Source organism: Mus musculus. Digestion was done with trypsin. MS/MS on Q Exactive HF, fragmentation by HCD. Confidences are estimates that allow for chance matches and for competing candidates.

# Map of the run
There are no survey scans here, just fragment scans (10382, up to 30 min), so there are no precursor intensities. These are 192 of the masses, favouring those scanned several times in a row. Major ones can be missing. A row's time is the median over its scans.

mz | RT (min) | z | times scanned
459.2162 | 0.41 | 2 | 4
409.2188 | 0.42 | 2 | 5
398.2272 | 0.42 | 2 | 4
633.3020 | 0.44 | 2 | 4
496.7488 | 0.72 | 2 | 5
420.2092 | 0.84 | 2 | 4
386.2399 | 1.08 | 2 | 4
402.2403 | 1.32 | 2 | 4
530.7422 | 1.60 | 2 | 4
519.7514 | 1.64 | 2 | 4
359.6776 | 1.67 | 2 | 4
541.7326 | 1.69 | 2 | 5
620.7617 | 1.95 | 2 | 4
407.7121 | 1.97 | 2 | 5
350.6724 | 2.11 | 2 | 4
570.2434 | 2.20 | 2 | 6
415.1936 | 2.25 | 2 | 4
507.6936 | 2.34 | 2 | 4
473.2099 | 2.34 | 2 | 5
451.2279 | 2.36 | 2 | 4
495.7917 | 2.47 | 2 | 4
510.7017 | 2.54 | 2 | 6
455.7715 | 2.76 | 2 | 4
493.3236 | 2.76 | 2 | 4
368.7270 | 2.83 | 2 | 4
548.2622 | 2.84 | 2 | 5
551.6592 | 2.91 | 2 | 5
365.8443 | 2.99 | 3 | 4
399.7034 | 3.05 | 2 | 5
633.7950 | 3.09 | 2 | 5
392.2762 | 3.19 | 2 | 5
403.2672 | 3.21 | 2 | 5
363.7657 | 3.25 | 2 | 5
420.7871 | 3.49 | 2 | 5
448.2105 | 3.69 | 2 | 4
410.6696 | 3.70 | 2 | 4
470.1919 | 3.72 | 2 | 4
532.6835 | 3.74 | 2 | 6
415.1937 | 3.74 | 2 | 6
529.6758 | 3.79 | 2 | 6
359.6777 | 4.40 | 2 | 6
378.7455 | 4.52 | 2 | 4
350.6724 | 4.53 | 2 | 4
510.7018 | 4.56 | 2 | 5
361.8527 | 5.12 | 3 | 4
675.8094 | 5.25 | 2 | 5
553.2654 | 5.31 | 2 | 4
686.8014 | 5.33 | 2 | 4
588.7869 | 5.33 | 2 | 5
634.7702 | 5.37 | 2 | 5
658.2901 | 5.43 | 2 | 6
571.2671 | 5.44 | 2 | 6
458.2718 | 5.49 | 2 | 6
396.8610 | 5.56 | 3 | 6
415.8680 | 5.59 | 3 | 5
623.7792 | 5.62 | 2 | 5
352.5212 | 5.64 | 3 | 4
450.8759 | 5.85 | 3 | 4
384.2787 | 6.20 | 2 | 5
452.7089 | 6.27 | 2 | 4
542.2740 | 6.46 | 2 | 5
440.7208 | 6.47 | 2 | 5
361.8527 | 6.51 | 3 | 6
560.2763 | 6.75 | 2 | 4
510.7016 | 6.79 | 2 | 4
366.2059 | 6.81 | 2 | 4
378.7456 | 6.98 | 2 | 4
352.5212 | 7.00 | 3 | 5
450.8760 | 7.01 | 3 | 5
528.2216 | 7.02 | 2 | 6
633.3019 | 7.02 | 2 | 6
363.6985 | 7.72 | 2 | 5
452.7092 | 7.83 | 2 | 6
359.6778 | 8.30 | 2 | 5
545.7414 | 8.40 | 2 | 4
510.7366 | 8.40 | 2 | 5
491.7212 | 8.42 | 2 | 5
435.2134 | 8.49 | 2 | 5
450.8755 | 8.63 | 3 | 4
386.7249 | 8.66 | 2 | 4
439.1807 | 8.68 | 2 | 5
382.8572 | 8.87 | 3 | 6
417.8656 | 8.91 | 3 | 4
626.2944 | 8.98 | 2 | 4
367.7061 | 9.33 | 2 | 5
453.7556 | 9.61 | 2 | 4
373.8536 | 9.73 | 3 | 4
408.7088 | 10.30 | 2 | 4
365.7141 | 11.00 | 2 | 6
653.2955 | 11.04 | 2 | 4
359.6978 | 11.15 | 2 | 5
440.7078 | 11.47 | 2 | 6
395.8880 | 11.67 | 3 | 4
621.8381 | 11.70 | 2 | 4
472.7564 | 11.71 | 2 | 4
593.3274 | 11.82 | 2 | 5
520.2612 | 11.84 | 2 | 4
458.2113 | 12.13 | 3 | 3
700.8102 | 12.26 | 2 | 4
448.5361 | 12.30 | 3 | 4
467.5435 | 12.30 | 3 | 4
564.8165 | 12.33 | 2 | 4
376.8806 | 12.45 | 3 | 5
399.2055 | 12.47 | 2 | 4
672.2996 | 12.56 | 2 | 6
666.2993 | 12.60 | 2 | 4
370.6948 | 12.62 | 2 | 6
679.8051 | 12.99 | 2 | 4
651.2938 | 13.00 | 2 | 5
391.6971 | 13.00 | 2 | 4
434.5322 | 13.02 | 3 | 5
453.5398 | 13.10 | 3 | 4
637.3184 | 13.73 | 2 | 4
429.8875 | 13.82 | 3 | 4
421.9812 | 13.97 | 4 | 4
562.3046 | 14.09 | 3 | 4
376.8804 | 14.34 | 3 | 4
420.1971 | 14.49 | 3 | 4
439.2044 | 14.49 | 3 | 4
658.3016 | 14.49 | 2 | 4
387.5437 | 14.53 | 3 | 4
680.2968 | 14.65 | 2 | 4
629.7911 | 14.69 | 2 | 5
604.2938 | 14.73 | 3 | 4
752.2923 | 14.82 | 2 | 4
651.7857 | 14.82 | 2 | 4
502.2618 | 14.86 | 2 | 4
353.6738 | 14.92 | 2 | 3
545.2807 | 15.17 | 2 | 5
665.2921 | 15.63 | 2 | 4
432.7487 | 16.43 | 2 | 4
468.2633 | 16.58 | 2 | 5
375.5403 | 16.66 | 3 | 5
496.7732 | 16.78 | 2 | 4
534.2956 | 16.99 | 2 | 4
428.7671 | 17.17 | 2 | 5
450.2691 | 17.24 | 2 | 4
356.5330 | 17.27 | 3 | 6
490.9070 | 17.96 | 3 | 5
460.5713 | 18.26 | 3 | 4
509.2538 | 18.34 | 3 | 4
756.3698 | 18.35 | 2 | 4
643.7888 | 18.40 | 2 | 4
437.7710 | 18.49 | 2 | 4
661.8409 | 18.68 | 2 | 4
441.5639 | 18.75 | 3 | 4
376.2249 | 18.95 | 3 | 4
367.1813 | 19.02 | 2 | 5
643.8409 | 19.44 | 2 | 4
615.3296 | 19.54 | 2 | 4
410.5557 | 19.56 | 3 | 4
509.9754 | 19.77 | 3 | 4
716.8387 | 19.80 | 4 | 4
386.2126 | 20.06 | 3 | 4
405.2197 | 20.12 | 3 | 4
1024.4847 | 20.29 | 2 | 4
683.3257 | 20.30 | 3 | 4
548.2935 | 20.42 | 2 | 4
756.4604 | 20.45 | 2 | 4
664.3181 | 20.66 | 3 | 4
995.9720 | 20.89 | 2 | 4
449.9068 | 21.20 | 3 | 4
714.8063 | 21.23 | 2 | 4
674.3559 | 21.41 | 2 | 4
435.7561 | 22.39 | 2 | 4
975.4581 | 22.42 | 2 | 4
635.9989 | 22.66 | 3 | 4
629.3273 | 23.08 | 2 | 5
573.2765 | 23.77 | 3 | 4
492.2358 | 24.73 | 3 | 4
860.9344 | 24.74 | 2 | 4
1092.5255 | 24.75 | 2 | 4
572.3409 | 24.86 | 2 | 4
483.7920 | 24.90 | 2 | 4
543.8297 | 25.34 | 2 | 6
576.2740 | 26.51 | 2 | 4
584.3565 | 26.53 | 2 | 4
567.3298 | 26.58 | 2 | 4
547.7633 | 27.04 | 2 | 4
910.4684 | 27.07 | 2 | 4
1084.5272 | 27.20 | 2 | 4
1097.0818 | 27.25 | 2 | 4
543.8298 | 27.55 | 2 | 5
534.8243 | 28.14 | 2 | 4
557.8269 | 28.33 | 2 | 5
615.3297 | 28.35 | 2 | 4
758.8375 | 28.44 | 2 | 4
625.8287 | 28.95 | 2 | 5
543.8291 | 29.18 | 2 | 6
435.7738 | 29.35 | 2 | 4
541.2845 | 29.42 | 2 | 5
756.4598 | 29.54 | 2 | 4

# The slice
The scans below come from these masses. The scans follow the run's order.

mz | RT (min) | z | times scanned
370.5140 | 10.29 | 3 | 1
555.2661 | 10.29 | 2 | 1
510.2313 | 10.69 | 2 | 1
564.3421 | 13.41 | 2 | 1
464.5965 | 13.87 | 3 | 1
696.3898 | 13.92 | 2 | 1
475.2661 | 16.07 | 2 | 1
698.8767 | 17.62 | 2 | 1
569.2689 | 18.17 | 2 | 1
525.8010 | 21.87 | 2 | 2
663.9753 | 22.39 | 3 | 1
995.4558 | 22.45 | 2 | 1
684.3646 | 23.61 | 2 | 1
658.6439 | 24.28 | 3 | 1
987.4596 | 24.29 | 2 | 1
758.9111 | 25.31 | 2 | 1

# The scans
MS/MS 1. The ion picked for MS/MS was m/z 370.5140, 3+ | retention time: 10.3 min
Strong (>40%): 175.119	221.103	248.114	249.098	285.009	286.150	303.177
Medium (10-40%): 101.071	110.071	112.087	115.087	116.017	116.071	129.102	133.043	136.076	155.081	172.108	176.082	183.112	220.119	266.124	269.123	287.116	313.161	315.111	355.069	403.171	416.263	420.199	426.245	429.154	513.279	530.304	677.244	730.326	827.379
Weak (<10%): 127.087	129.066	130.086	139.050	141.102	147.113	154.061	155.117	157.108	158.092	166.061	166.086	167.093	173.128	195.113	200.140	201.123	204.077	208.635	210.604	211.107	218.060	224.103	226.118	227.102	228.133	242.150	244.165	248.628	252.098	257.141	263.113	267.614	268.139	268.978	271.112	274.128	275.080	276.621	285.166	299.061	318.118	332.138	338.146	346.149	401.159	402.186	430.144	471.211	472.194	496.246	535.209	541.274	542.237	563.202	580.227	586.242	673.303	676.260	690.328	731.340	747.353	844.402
Interpretation: QHPGC[+57.0215]NIQR
Estimated confidence: near certain, 99%
Annotated peaks: 101.071: a1 | 110.071: immonium H | 112.087: immonium R-NH3 | 127.087: internal PG-CO | 133.043: immonium C(cam) | 155.081: internal PG | 157.108: y1-H2O | 158.092: y1-NH3 | 175.119: y1 | 200.140: internal NI-CO | 208.635: y3²⁺ | 210.604: b4²⁺ | 218.060: internal GC[+57.0215] | 228.133: internal NI | 242.150: internal IQ | 248.114: b2-H2O | 249.098: b2-NH3 | 257.141: y4-NH3²⁺ | 266.124: b2 | 275.080: internal C[+57.0215]N | 285.166: y2-H2O | 286.150: y2-NH3 | 303.177: y2 | 315.111: internal PGC[+57.0215] | 346.149: b3-NH3 | 402.186: b4-H2O | 403.171: b4-NH3 | 416.263: y3 | 420.199: b4 | 429.154: internal PGC[+57.0215]N | 513.279: y4-NH3 | 530.304: y4 | 542.237: internal PGC[+57.0215]NI | 563.202: b5-NH3 | 580.227: b5 | 673.303: y5-NH3 | 676.260: b6-H2O | 677.244: b6-NH3 | 690.328: y5 | 730.326: y6-NH3 | 747.353: y6 | 827.379: y7-NH3 | 844.402: y7

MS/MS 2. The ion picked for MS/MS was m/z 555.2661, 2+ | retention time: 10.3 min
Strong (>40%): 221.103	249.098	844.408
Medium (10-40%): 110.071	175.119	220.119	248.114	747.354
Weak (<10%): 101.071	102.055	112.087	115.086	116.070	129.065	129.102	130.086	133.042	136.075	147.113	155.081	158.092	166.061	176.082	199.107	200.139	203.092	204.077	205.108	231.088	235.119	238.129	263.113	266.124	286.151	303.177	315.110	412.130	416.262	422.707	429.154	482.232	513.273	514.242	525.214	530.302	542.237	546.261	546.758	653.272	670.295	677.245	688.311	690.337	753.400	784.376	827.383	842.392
Same neutral mass as scan 1, at another charge and at about the same time. Shared peaks include scan 1's b2, y1, y2, y3, y4, y5, y6 and y7.
Interpretation: QHPGC[+57.0215]NIQR
Estimated confidence: near certain, 99%
Annotated peaks: 101.071: a1 | 110.071: immonium H | 112.087: immonium R-NH3 | 133.042: immonium C(cam) | 155.081: internal PG | 158.092: y1-NH3 | 175.119: y1 | 235.119: internal HP | 238.129: a2 | 248.114: b2-H2O | 249.098: b2-NH3 | 266.124: b2 | 286.151: y2-NH3 | 303.177: y2 | 315.110: internal PGC[+57.0215] | 416.262: y3 | 422.707: y7²⁺ | 429.154: internal PGC[+57.0215]N | 513.273: y4-NH3 | 530.302: y4 | 542.237: internal PGC[+57.0215]NI | 546.261: precursor-H2O²⁺ | 546.758: precursor-NH3²⁺ | 670.295: internal PGC[+57.0215]NIQ | 677.245: b6-NH3 | 690.337: y5 | 747.354: y6 | 827.383: y7-NH3 | 844.408: y7

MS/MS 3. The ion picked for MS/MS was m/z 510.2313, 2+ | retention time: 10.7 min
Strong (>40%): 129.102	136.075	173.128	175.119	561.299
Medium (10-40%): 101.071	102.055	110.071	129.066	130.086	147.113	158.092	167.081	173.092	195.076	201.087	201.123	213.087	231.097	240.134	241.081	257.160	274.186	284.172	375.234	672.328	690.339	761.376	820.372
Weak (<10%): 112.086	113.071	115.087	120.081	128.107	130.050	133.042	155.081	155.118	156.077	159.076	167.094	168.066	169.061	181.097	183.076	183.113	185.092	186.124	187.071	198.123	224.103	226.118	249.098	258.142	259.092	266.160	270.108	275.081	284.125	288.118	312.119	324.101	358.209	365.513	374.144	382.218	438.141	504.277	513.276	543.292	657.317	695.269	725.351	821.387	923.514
Interpretation: EEAEGETVR
Estimated confidence: very likely, 90%
Annotated peaks: 102.055: a1 | 112.086: immonium R-NH3 | 158.092: y1-NH3 | 175.119: y1 | 231.097: a2 | 241.081: b2-H2O | 257.160: y2-NH3 | 259.092: b2 | 270.108: internal GET-H2O | 274.186: y2 | 288.118: internal GET | 312.119: b3-H2O | 358.209: y3-NH3 | 375.234: y3 | 504.277: y4 | 543.292: y5-H2O | 561.299: y5 | 672.328: y6-H2O | 690.339: y6 | 761.376: y7

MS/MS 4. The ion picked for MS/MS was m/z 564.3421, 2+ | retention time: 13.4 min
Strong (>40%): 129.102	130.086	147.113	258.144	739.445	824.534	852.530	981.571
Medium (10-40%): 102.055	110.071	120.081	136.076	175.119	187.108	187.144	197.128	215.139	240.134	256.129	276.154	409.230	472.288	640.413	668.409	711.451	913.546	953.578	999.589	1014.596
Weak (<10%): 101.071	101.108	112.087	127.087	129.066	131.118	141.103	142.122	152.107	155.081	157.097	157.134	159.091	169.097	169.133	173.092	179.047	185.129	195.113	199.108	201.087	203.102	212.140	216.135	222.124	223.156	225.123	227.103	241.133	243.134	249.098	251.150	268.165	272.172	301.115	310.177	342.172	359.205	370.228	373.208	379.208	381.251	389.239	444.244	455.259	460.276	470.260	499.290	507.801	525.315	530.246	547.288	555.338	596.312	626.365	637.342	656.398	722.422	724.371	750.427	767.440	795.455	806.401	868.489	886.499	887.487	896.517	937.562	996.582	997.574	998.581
Interpretation: ITTRPVALEK
Estimated confidence: near certain, 99%
Annotated peaks: 101.108: immonium K | 102.055: immonium E | 112.087: immonium R-NH3 | 129.102: y1-H2O | 130.086: y1-NH3 | 147.113: y1 | 157.134: internal AL-CO | 185.129: internal AL | 187.144: a2 | 197.128: b2-H2O | 203.102: internal TT | 215.139: b2 | 225.123: internal LE-H2O | 243.134: internal LE | 258.144: y2-H2O | 268.165: internal PVA | 276.154: y2 | 359.205: internal TTR | 370.228: b7²⁺ | 381.251: internal PVAL | 389.239: y3 | 455.259: b4-NH3 | 460.276: y4 | 472.288: b4 | 499.290: y9-NH3²⁺ | 507.801: y9²⁺ | 555.338: precursor-H2O²⁺ | 640.413: a6 | 656.398: y6 | 668.409: b6 | 711.451: a7 | 722.422: b7-NH3 | 739.445: b7 | 824.534: a8 | 852.530: b8 | 896.517: y8-NH3 | 913.546: y8 | 953.578: a9 | 981.571: b9 | 996.582: y9-H2O | 997.574: y9-NH3 | 998.581: y9-NH3 M+1 | 1014.596: y9

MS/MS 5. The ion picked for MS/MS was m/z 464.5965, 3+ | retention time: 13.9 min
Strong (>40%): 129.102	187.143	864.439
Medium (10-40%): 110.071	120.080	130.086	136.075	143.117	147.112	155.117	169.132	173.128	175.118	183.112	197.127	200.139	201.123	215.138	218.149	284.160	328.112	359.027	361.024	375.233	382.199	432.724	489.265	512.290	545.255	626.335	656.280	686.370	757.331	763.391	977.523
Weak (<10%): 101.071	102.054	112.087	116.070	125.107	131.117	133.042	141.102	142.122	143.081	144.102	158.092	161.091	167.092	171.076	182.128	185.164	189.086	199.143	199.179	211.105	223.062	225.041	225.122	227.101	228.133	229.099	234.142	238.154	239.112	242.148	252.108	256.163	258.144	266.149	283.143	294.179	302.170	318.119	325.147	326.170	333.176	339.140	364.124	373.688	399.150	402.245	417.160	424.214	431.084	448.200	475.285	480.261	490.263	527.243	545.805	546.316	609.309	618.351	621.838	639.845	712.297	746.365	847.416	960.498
Interpretation: LSTILTHNHSLR
Estimated confidence: near certain, 99%
Annotated peaks: 110.071: immonium H | 112.087: immonium R-NH3 | 158.092: y1-NH3 | 173.128: a2 | 175.118: y1 | 183.112: b2-H2O | 201.123: b2 | 284.160: b3-H2O | 302.170: b3 | 339.140: internal NHS | 373.688: y6-NH3²⁺ | 375.233: y3 | 382.199: y6²⁺ | 424.214: y7-NH3²⁺ | 432.724: y7²⁺ | 480.261: y8-H2O²⁺ | 489.265: y8²⁺ | 512.290: y4 | 545.805: y9²⁺ | 609.309: y5-NH3 | 626.335: y5 | 639.845: y11²⁺ | 746.365: y6-NH3 | 763.391: y6 | 847.416: y7-NH3 | 864.439: y7 | 960.498: y8-NH3 | 977.523: y8

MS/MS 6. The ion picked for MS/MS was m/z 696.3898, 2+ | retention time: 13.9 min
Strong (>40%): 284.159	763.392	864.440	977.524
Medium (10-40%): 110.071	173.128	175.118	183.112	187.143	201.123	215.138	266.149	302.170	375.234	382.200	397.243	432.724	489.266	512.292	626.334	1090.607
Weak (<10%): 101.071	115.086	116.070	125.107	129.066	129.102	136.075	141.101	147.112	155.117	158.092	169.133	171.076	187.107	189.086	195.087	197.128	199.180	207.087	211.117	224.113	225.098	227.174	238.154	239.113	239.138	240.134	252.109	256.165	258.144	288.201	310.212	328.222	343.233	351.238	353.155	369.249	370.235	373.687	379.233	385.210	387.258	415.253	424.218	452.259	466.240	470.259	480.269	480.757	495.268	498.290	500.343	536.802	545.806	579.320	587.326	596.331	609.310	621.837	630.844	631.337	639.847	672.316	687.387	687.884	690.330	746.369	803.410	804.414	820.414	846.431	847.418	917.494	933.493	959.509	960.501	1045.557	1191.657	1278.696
Same neutral mass as scan 5, in a different charge state and at about the same time. Recurring here: that scan's y6, y6²⁺, y7, y7²⁺, y8, y8²⁺, y9²⁺ and y11²⁺.
Interpretation: LSTILTHNHSLR
Estimated confidence: near certain, 99%
Annotated peaks: 110.071: immonium H | 158.092: y1-NH3 | 171.076: internal ST-H2O | 173.128: a2 | 175.118: y1 | 183.112: b2-H2O | 187.143: internal TI-CO | 189.086: internal ST | 197.128: internal TI-H2O | 199.180: internal IL-CO | 201.123: b2 | 207.087: internal HS-H2O | 211.117: internal TH-CO | 215.138: internal TI | 224.113: internal HN-CO | 225.098: internal HS | 227.174: internal IL | 239.113: internal TH | 252.109: internal HN | 284.159: b3-H2O | 288.201: y2 | 302.170: b3 | 310.212: internal TIL-H2O | 328.222: internal TIL | 353.155: internal THN | 373.687: y6-NH3²⁺ | 375.234: y3 | 382.200: y6²⁺ | 387.258: a4 | 397.243: b4-H2O | 415.253: b4 | 432.724: y7²⁺ | 466.240: internal LTHN | 480.757: y8-NH3²⁺ | 489.266: y8²⁺ | 495.268: y4-NH3 | 512.292: y4 | 536.802: y9-H2O²⁺ | 545.806: y9²⁺ | 587.326: y10-H2O²⁺ | 596.331: y10²⁺ | 609.310: y5-NH3 | 626.334: y5 | 630.844: y11-H2O²⁺ | 631.337: y11-NH3²⁺ | 639.847: y11²⁺ | 687.387: precursor-H2O²⁺ | 687.884: precursor-H2O²⁺ M+1 | 746.369: y6-NH3 | 763.392: y6 | 846.431: y7-H2O | 847.418: y7-NH3 | 864.440: y7 | 959.509: y8-H2O | 960.501: y8-NH3 | 977.524: y8 | 1090.607: y9 | 1191.657: y10 | 1278.696: y11

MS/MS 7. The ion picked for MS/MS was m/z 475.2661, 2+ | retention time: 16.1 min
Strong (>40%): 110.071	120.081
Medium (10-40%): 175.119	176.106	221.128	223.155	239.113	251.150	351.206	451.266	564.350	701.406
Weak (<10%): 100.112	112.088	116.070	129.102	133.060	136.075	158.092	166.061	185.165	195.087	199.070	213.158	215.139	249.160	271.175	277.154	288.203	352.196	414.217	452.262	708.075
Interpretation: FTHLYLR
Estimated confidence: near certain, 99%
Annotated peaks: 110.071: immonium H | 112.088: immonium R-NH3 | 120.081: immonium F | 136.075: immonium Y | 158.092: y1-NH3 | 175.119: y1 | 221.128: a2 | 223.155: internal HL-CO | 239.113: internal TH | 249.160: internal LY-CO | 251.150: internal HL | 271.175: y2-NH3 | 277.154: internal LY | 288.203: y2 | 351.206: y5²⁺ | 352.196: internal THL | 451.266: y3 | 564.350: y4 | 701.406: y5

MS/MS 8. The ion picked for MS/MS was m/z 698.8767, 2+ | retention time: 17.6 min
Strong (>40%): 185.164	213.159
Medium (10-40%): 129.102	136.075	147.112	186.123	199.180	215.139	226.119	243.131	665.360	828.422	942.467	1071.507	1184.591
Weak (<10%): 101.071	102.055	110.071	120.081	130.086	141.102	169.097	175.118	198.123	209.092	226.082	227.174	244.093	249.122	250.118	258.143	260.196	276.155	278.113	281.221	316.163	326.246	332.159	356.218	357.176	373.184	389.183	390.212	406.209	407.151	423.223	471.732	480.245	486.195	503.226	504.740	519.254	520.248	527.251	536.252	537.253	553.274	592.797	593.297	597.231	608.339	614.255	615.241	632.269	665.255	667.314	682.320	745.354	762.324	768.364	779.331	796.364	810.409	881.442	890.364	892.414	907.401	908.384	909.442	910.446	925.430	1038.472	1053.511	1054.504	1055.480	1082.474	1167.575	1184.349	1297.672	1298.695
Interpretation: VLLENYGK[+57.0215]FEK
Estimated confidence: likely, 75%
Close rivals: something else (long shot, 25%)
Annotated peaks: 102.055: immonium E | 120.081: immonium F | 129.102: y1-H2O | 130.086: y1-NH3 | 136.075: immonium Y | 147.112: y1 | 185.164: a2 | 199.180: internal LL-CO | 213.159: b2 | 215.139: internal LE-CO | 226.082: internal EN-H2O | 227.174: internal LL | 243.131: internal LE | 244.093: internal EN | 250.118: internal NY-CO | 258.143: y2-H2O | 276.155: y2 | 278.113: internal NY | 326.246: b3 | 356.218: internal LLE | 357.176: internal LEN | 390.212: internal GK[+57.0215]F | 406.209: internal YGK[+57.0215] | 423.223: y3 | 471.732: y7²⁺ | 519.254: internal GK[+57.0215]FE | 520.248: internal NYGK[+57.0215] | 527.251: y8-H2O²⁺ | 553.274: internal YGK[+57.0215]F | 592.797: y9²⁺ | 608.339: y4 | 665.360: y5 | 810.409: y6-H2O | 828.422: y6 | 942.467: y7 | 1071.507: y8 | 1167.575: y9-NH3 | 1184.591: y9 | 1297.672: y10

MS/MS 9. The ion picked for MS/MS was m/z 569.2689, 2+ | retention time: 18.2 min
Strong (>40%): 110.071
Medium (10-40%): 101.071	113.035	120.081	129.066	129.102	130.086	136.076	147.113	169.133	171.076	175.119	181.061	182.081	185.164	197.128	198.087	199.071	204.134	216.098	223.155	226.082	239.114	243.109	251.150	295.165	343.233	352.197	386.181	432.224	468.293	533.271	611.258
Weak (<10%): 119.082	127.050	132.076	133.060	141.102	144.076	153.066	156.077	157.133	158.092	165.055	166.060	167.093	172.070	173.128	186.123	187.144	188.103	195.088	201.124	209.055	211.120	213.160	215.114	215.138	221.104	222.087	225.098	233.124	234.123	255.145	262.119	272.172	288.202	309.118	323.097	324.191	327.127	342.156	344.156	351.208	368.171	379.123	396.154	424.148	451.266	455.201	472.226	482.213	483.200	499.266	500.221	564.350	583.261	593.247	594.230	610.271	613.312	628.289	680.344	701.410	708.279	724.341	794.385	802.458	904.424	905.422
Interpretation: TNQNFTHLY
Estimated confidence: near certain, 99%
Annotated peaks: 101.071: immonium Q | 110.071: immonium H | 120.081: immonium F | 136.076: immonium Y | 182.081: y1 | 188.103: a2 | 198.087: b2-H2O | 199.071: b2-NH3 | 216.098: b2 | 295.165: y2 | 327.127: b3-NH3 | 344.156: b3 | 352.197: internal THL | 368.171: internal FTH-H2O | 386.181: internal FTH | 432.224: y3 | 499.266: internal FTHL | 500.221: internal NFTH | 533.271: y4 | 680.344: y5 | 794.385: y6 | 904.424: y7-H2O | 905.422: y7-NH3

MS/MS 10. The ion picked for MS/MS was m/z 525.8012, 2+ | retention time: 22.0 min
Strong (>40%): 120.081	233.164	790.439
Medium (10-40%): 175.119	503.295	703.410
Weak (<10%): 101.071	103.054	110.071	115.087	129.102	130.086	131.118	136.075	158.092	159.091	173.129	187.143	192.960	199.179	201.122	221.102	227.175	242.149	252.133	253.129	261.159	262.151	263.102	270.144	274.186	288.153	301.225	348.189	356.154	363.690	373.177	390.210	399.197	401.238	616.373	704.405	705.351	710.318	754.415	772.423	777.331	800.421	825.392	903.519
Interpretation: FLSSLLQSR
Estimated confidence: near certain, 99%
Annotated peaks: 101.071: immonium Q | 120.081: immonium F | 158.092: y1-NH3 | 173.129: internal LS-CO | 175.119: y1 | 199.179: internal LL-CO | 201.122: internal LS | 227.175: internal LL | 233.164: a2 | 242.149: internal LQ | 261.159: b2 | 262.151: y2 | 270.144: internal LSS-H2O | 288.153: internal LSS | 348.189: b3 | 373.177: y3-NH3 | 390.210: y3 | 401.238: internal LSSL | 503.295: y4 | 616.373: y5 | 703.410: y6 | 772.423: b7-NH3 | 790.439: y7 | 903.519: y8

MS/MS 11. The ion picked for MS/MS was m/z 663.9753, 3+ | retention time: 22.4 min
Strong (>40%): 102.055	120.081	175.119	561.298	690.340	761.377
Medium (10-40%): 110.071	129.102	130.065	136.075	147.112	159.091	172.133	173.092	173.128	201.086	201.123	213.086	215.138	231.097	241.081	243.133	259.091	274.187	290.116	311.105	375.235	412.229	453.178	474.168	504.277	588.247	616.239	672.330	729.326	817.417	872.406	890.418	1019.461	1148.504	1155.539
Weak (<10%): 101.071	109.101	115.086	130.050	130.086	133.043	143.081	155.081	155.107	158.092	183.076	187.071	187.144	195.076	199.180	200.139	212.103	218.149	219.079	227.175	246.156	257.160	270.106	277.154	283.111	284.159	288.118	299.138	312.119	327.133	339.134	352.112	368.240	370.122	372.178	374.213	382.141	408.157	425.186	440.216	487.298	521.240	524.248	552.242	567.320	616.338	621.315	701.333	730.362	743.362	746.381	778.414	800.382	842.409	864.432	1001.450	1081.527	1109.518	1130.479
Relative to scan 3, this peptide measures about 970.46 Da heavier. The peaks in common include scan 3's y1, y2, y3, y4, y5, y6 and y7.
Interpretation: AAM[+15.9949]YYLLEEEAEGETVR
Estimated confidence: near certain, 99%
Annotated peaks: 102.055: immonium E | 115.086: a2 | 136.075: immonium Y | 143.081: b2 | 158.092: y1-NH3 | 175.119: y1 | 257.160: y2-NH3 | 270.106: internal GET-H2O | 274.187: y2 | 288.118: internal GET | 290.116: b3 | 372.178: internal LEE | 375.235: y3 | 382.141: internal AM[+15.9949]Y | 425.186: a4 | 440.216: internal YYL | 453.178: b4 | 474.168: internal M[+15.9949]YY | 504.277: y4 | 552.242: b5-CH4SO | 561.298: y5 | 588.247: a5 | 616.239: b5 | 672.330: y6-H2O | 690.340: y6 | 701.333: a6 | 729.326: b6 | 743.362: y7-H2O | 761.377: y7 | 778.414: b7-CH4SO | 842.409: b7 | 872.406: y8-H2O | 890.418: y8 | 1001.450: y9-H2O | 1019.461: y9 | 1148.504: y10

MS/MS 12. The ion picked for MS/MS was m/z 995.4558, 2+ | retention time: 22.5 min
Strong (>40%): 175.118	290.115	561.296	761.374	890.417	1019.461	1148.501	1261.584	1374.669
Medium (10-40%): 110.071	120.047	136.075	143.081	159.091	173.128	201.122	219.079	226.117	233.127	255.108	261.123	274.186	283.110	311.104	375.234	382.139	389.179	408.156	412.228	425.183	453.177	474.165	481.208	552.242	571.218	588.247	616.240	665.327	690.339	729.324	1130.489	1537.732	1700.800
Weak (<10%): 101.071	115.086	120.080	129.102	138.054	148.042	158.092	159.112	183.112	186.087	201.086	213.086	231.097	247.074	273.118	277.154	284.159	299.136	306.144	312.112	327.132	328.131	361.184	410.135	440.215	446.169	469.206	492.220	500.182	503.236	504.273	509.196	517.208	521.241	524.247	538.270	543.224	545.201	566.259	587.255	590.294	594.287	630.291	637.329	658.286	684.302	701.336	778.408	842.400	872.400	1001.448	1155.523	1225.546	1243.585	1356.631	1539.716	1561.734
The same neutral mass as scan 11, in a different charge state and at about the same time. Recurring here: that scan's y3, y4, y5, y6, y7, y8, y9 and y10.
Interpretation: AAM[+15.9949]YYLLEEEAEGETVR
Estimated confidence: near certain, 99%
Annotated peaks: 115.086: a2 | 136.075: immonium Y | 143.081: b2 | 158.092: y1-NH3 | 173.128: internal TV-CO | 175.118: y1 | 183.112: internal TV-H2O | 201.086: internal EA | 201.122: internal TV | 213.086: internal ET-H2O | 219.079: internal AM[+15.9949] | 226.117: b3-CH4SO | 231.097: internal ET | 274.186: y2 | 277.154: internal YL | 283.110: internal M[+15.9949]Y-CO | 290.115: b3 | 299.136: internal YY-CO | 311.104: internal M[+15.9949]Y | 327.132: internal YY | 375.234: y3 | 382.139: internal AM[+15.9949]Y | 389.179: b4-CH4SO | 425.183: a4 | 440.215: internal YYL | 453.177: b4 | 474.165: internal M[+15.9949]YY | 504.273: y4 | 545.201: internal AM[+15.9949]YY | 552.242: b5-CH4SO | 561.296: y5 | 587.255: internal M[+15.9949]YYL | 588.247: a5 | 616.240: b5 | 665.327: b6-CH4SO | 690.339: y6 | 729.324: b6 | 761.374: y7 | 778.408: b7-CH4SO | 842.400: b7 | 872.400: y8-H2O | 890.417: y8 | 1001.448: y9-H2O | 1019.461: y9 | 1130.489: y10-H2O | 1148.501: y10 | 1243.585: y11-H2O | 1261.584: y11 | 1374.669: y12 | 1537.732: y13 | 1700.800: y14

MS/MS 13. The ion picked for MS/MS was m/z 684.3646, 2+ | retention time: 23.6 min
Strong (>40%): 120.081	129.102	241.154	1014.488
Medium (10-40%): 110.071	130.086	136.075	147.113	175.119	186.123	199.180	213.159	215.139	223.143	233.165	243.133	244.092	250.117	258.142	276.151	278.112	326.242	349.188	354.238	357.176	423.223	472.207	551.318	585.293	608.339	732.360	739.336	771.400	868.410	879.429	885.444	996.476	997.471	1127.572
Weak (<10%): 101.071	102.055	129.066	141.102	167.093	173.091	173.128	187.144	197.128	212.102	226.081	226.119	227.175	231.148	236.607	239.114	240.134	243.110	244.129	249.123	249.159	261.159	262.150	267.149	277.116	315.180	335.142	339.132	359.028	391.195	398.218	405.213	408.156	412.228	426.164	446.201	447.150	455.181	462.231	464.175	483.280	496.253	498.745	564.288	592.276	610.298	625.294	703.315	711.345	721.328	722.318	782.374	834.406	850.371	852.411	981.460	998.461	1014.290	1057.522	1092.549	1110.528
Interpretation: [+27.9949]-VLLENYGKFEK
Estimated confidence: very likely, 90%
Annotated peaks: 102.055: immonium E | 120.081: immonium F | 129.102: y1-H2O | 130.086: y1-NH3 | 136.075: immonium Y | 147.113: y1 | 186.123: internal GK | 199.180: internal LL-CO | 213.159: a2 | 215.139: internal LE-CO | 223.143: b2-H2O | 226.081: internal EN-H2O | 227.175: internal LL | 241.154: b2 | 243.133: internal LE | 244.092: internal EN | 249.123: internal FE-CO | 250.117: internal NY-CO | 258.142: y2-H2O | 276.151: y2 | 277.116: internal FE | 278.112: internal NY | 326.242: a3 | 349.188: internal YGK | 354.238: b3 | 357.176: internal LEN | 405.213: y3-H2O | 423.223: y3 | 462.231: internal GKFE | 464.175: internal ENYG | 483.280: b4 | 496.253: internal YGKF | 498.745: y8-H2O²⁺ | 551.318: y4 | 564.288: y9²⁺ | 608.339: y5 | 771.400: y6 | 868.410: y7-NH3 | 885.444: y7 | 996.476: y8-H2O | 997.471: y8-H2O M+1 | 1014.488: y8 | 1127.572: y9

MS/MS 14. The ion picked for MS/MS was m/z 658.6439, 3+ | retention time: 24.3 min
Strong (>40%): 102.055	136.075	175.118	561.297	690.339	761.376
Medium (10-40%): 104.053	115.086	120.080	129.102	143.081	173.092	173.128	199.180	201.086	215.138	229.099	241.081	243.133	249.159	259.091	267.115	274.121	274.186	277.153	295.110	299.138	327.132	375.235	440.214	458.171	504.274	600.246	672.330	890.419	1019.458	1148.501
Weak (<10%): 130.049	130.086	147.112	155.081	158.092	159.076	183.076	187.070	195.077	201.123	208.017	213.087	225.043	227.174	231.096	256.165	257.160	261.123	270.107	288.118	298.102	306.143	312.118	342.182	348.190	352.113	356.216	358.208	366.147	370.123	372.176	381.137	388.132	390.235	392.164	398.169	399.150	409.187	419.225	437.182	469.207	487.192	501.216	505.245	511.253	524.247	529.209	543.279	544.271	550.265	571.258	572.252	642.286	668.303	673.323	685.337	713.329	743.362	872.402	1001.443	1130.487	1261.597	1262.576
Against scan 12, the neutral mass is about 15.99 Da lighter. Shared peaks include scan 12's y3, y4, y5, y6, y7, y8, y9 and y10. Shifted by that mass: scan 12's b3 to 274.121, b4 to 437.182, b5 to 600.246, b6 to 713.329.
Interpretation: AAMYYLLEEEAEGETVR
Estimated confidence: near certain, 99%
Annotated peaks: 102.055: immonium E | 104.053: immonium M | 115.086: a2 | 136.075: immonium Y | 143.081: b2 | 158.092: y1-NH3 | 159.076: internal EG-CO | 173.092: internal EA-CO | 173.128: internal TV-CO | 175.118: y1 | 183.076: internal EA-H2O | 187.070: internal EG | 199.180: internal LL-CO | 201.086: internal EA | 201.123: internal TV | 213.087: internal ET-H2O | 215.138: internal LE-CO | 227.174: internal LL | 231.096: internal ET | 241.081: internal EE-H2O | 243.133: internal LE | 249.159: internal YL-CO | 257.160: y2-NH3 | 259.091: internal EE | 267.115: internal MY-CO | 270.107: internal GET-H2O | 274.121: b3 | 274.186: y2 | 277.153: internal YL | 288.118: internal GET | 295.110: internal MY | 299.138: internal YY-CO | 327.132: internal YY | 356.216: internal LLE | 358.208: y3-NH3 | 366.147: internal AMY | 370.123: internal EEE-H2O | 372.176: internal LEE | 375.235: y3 | 388.132: internal EEE | 390.235: internal YLL | 409.187: a4 | 437.182: b4 | 440.214: internal YYL | 458.171: internal MYY | 501.216: internal LEEE | 504.274: y4 | 529.209: internal AMYY | 544.271: y5-NH3 | 561.297: y5 | 571.258: internal MYYL | 572.252: a5 | 600.246: b5 | 672.330: y6-H2O | 685.337: a6 | 690.339: y6 | 713.329: b6 | 743.362: y7-H2O | 761.376: y7 | 872.402: y8-H2O | 890.419: y8 | 1001.443: y9-H2O | 1019.458: y9 | 1130.487: y10-H2O | 1148.501: y10

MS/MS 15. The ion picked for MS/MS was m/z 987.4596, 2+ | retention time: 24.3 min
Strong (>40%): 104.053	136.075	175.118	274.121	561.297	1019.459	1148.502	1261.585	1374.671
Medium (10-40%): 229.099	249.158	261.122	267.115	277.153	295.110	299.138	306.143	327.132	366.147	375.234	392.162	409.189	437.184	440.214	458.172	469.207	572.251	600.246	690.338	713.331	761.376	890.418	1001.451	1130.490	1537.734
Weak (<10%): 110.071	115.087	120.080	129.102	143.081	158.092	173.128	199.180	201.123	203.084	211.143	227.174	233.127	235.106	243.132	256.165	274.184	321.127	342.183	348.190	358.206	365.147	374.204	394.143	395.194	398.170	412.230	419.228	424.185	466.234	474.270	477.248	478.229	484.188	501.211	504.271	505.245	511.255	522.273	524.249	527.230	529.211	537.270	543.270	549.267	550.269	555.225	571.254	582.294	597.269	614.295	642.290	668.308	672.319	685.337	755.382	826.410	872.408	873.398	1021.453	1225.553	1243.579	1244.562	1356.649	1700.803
Same neutral mass as scan 14, in a different charge state and at about the same time. Recurring here: that scan's y3, y4, y5, y6, y7, y8, y9 and y10.
Interpretation: AAMYYLLEEEAEGETVR
Estimated confidence: near certain, 99%
Annotated peaks: 104.053: immonium M | 115.087: a2 | 136.075: immonium Y | 143.081: b2 | 158.092: y1-NH3 | 173.128: internal TV-CO | 175.118: y1 | 199.180: internal LL-CO | 201.123: internal TV | 203.084: internal AM | 227.174: internal LL | 243.132: internal LE | 249.158: internal YL-CO | 267.115: internal MY-CO | 274.121: b3 | 274.184: y2 | 277.153: internal YL | 295.110: internal MY | 299.138: internal YY-CO | 327.132: internal YY | 358.206: y3-NH3 | 366.147: internal AMY | 375.234: y3 | 409.189: a4 | 437.184: b4 | 440.214: internal YYL | 458.172: internal MYY | 504.271: y4 | 529.211: internal AMYY | 561.297: y5 | 571.254: internal MYYL | 572.251: a5 | 600.246: b5 | 685.337: a6 | 690.338: y6 | 713.331: b6 | 761.376: y7 | 826.410: b7 | 872.408: y8-H2O | 873.398: y8-NH3 | 890.418: y8 | 1001.451: y9-H2O | 1019.459: y9 | 1130.490: y10-H2O | 1148.502: y10 | 1243.579: y11-H2O | 1244.562: y11-NH3 | 1261.585: y11 | 1356.649: y12-H2O | 1374.671: y12 | 1537.734: y13 | 1700.803: y14

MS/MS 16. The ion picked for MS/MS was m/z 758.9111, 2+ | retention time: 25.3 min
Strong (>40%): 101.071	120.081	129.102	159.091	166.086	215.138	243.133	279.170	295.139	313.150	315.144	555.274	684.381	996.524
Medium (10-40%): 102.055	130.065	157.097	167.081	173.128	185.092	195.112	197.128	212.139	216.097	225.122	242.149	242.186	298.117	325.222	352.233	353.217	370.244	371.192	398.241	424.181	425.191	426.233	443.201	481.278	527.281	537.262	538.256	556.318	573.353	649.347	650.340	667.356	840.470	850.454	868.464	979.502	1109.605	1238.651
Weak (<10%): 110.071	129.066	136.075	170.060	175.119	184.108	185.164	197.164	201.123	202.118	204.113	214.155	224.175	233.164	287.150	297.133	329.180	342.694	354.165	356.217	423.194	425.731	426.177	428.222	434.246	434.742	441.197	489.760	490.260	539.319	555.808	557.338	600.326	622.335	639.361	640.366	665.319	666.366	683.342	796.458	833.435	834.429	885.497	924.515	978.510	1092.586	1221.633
Interpretation: KLQWQPSQLELF
Estimated confidence: near certain, 99%
Annotated peaks: 101.071: immonium Q | 102.055: immonium E | 120.081: immonium F | 159.091: immonium W | 166.086: y1 | 224.175: b2-H2O | 242.186: b2 | 279.170: y2 | 295.139: internal QPS-H2O | 313.150: internal QPS | 329.180: internal SQL | 352.233: b3-H2O | 353.217: b3-NH3 | 356.217: internal LEL | 370.244: b3 | 371.192: internal QLE | 425.731: b7-H2O²⁺ | 426.233: internal PSQL | 443.201: internal QWQ | 489.760: b8-H2O²⁺ | 490.260: b8-H2O²⁺ M+1 | 555.274: internal PSQLE | 556.318: b4 | 649.347: y5 | 666.366: b5-H2O | 667.356: b5-NH3 | 684.381: b5 | 833.435: y7 | 840.470: a7 | 850.454: b7-H2O | 868.464: b7 | 978.510: b8-H2O | 979.502: b8-NH3 | 996.524: b8 | 1092.586: b9-NH3 | 1109.605: b9 | 1221.633: b10-NH3 | 1238.651: b10

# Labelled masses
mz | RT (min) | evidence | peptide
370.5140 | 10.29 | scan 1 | QHPGC[+57.0215]NIQR
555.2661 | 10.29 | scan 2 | QHPGC[+57.0215]NIQR
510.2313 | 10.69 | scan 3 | EEAEGETVR
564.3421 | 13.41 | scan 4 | ITTRPVALEK
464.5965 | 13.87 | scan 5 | LSTILTHNHSLR
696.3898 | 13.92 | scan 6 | LSTILTHNHSLR
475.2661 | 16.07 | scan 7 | FTHLYLR
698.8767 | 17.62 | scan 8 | VLLENYGK[+57.0215]FEK (uncertain)
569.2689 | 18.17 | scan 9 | TNQNFTHLY
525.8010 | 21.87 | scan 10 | FLSSLLQSR
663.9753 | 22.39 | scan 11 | AAM[+15.9949]YYLLEEEAEGETVR
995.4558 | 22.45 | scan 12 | AAM[+15.9949]YYLLEEEAEGETVR
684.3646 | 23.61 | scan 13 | [+27.9949]-VLLENYGKFEK
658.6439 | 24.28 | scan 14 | AAMYYLLEEEAEGETVR
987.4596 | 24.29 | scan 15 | AAMYYLLEEEAEGETVR
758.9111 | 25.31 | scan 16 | KLQWQPSQLELF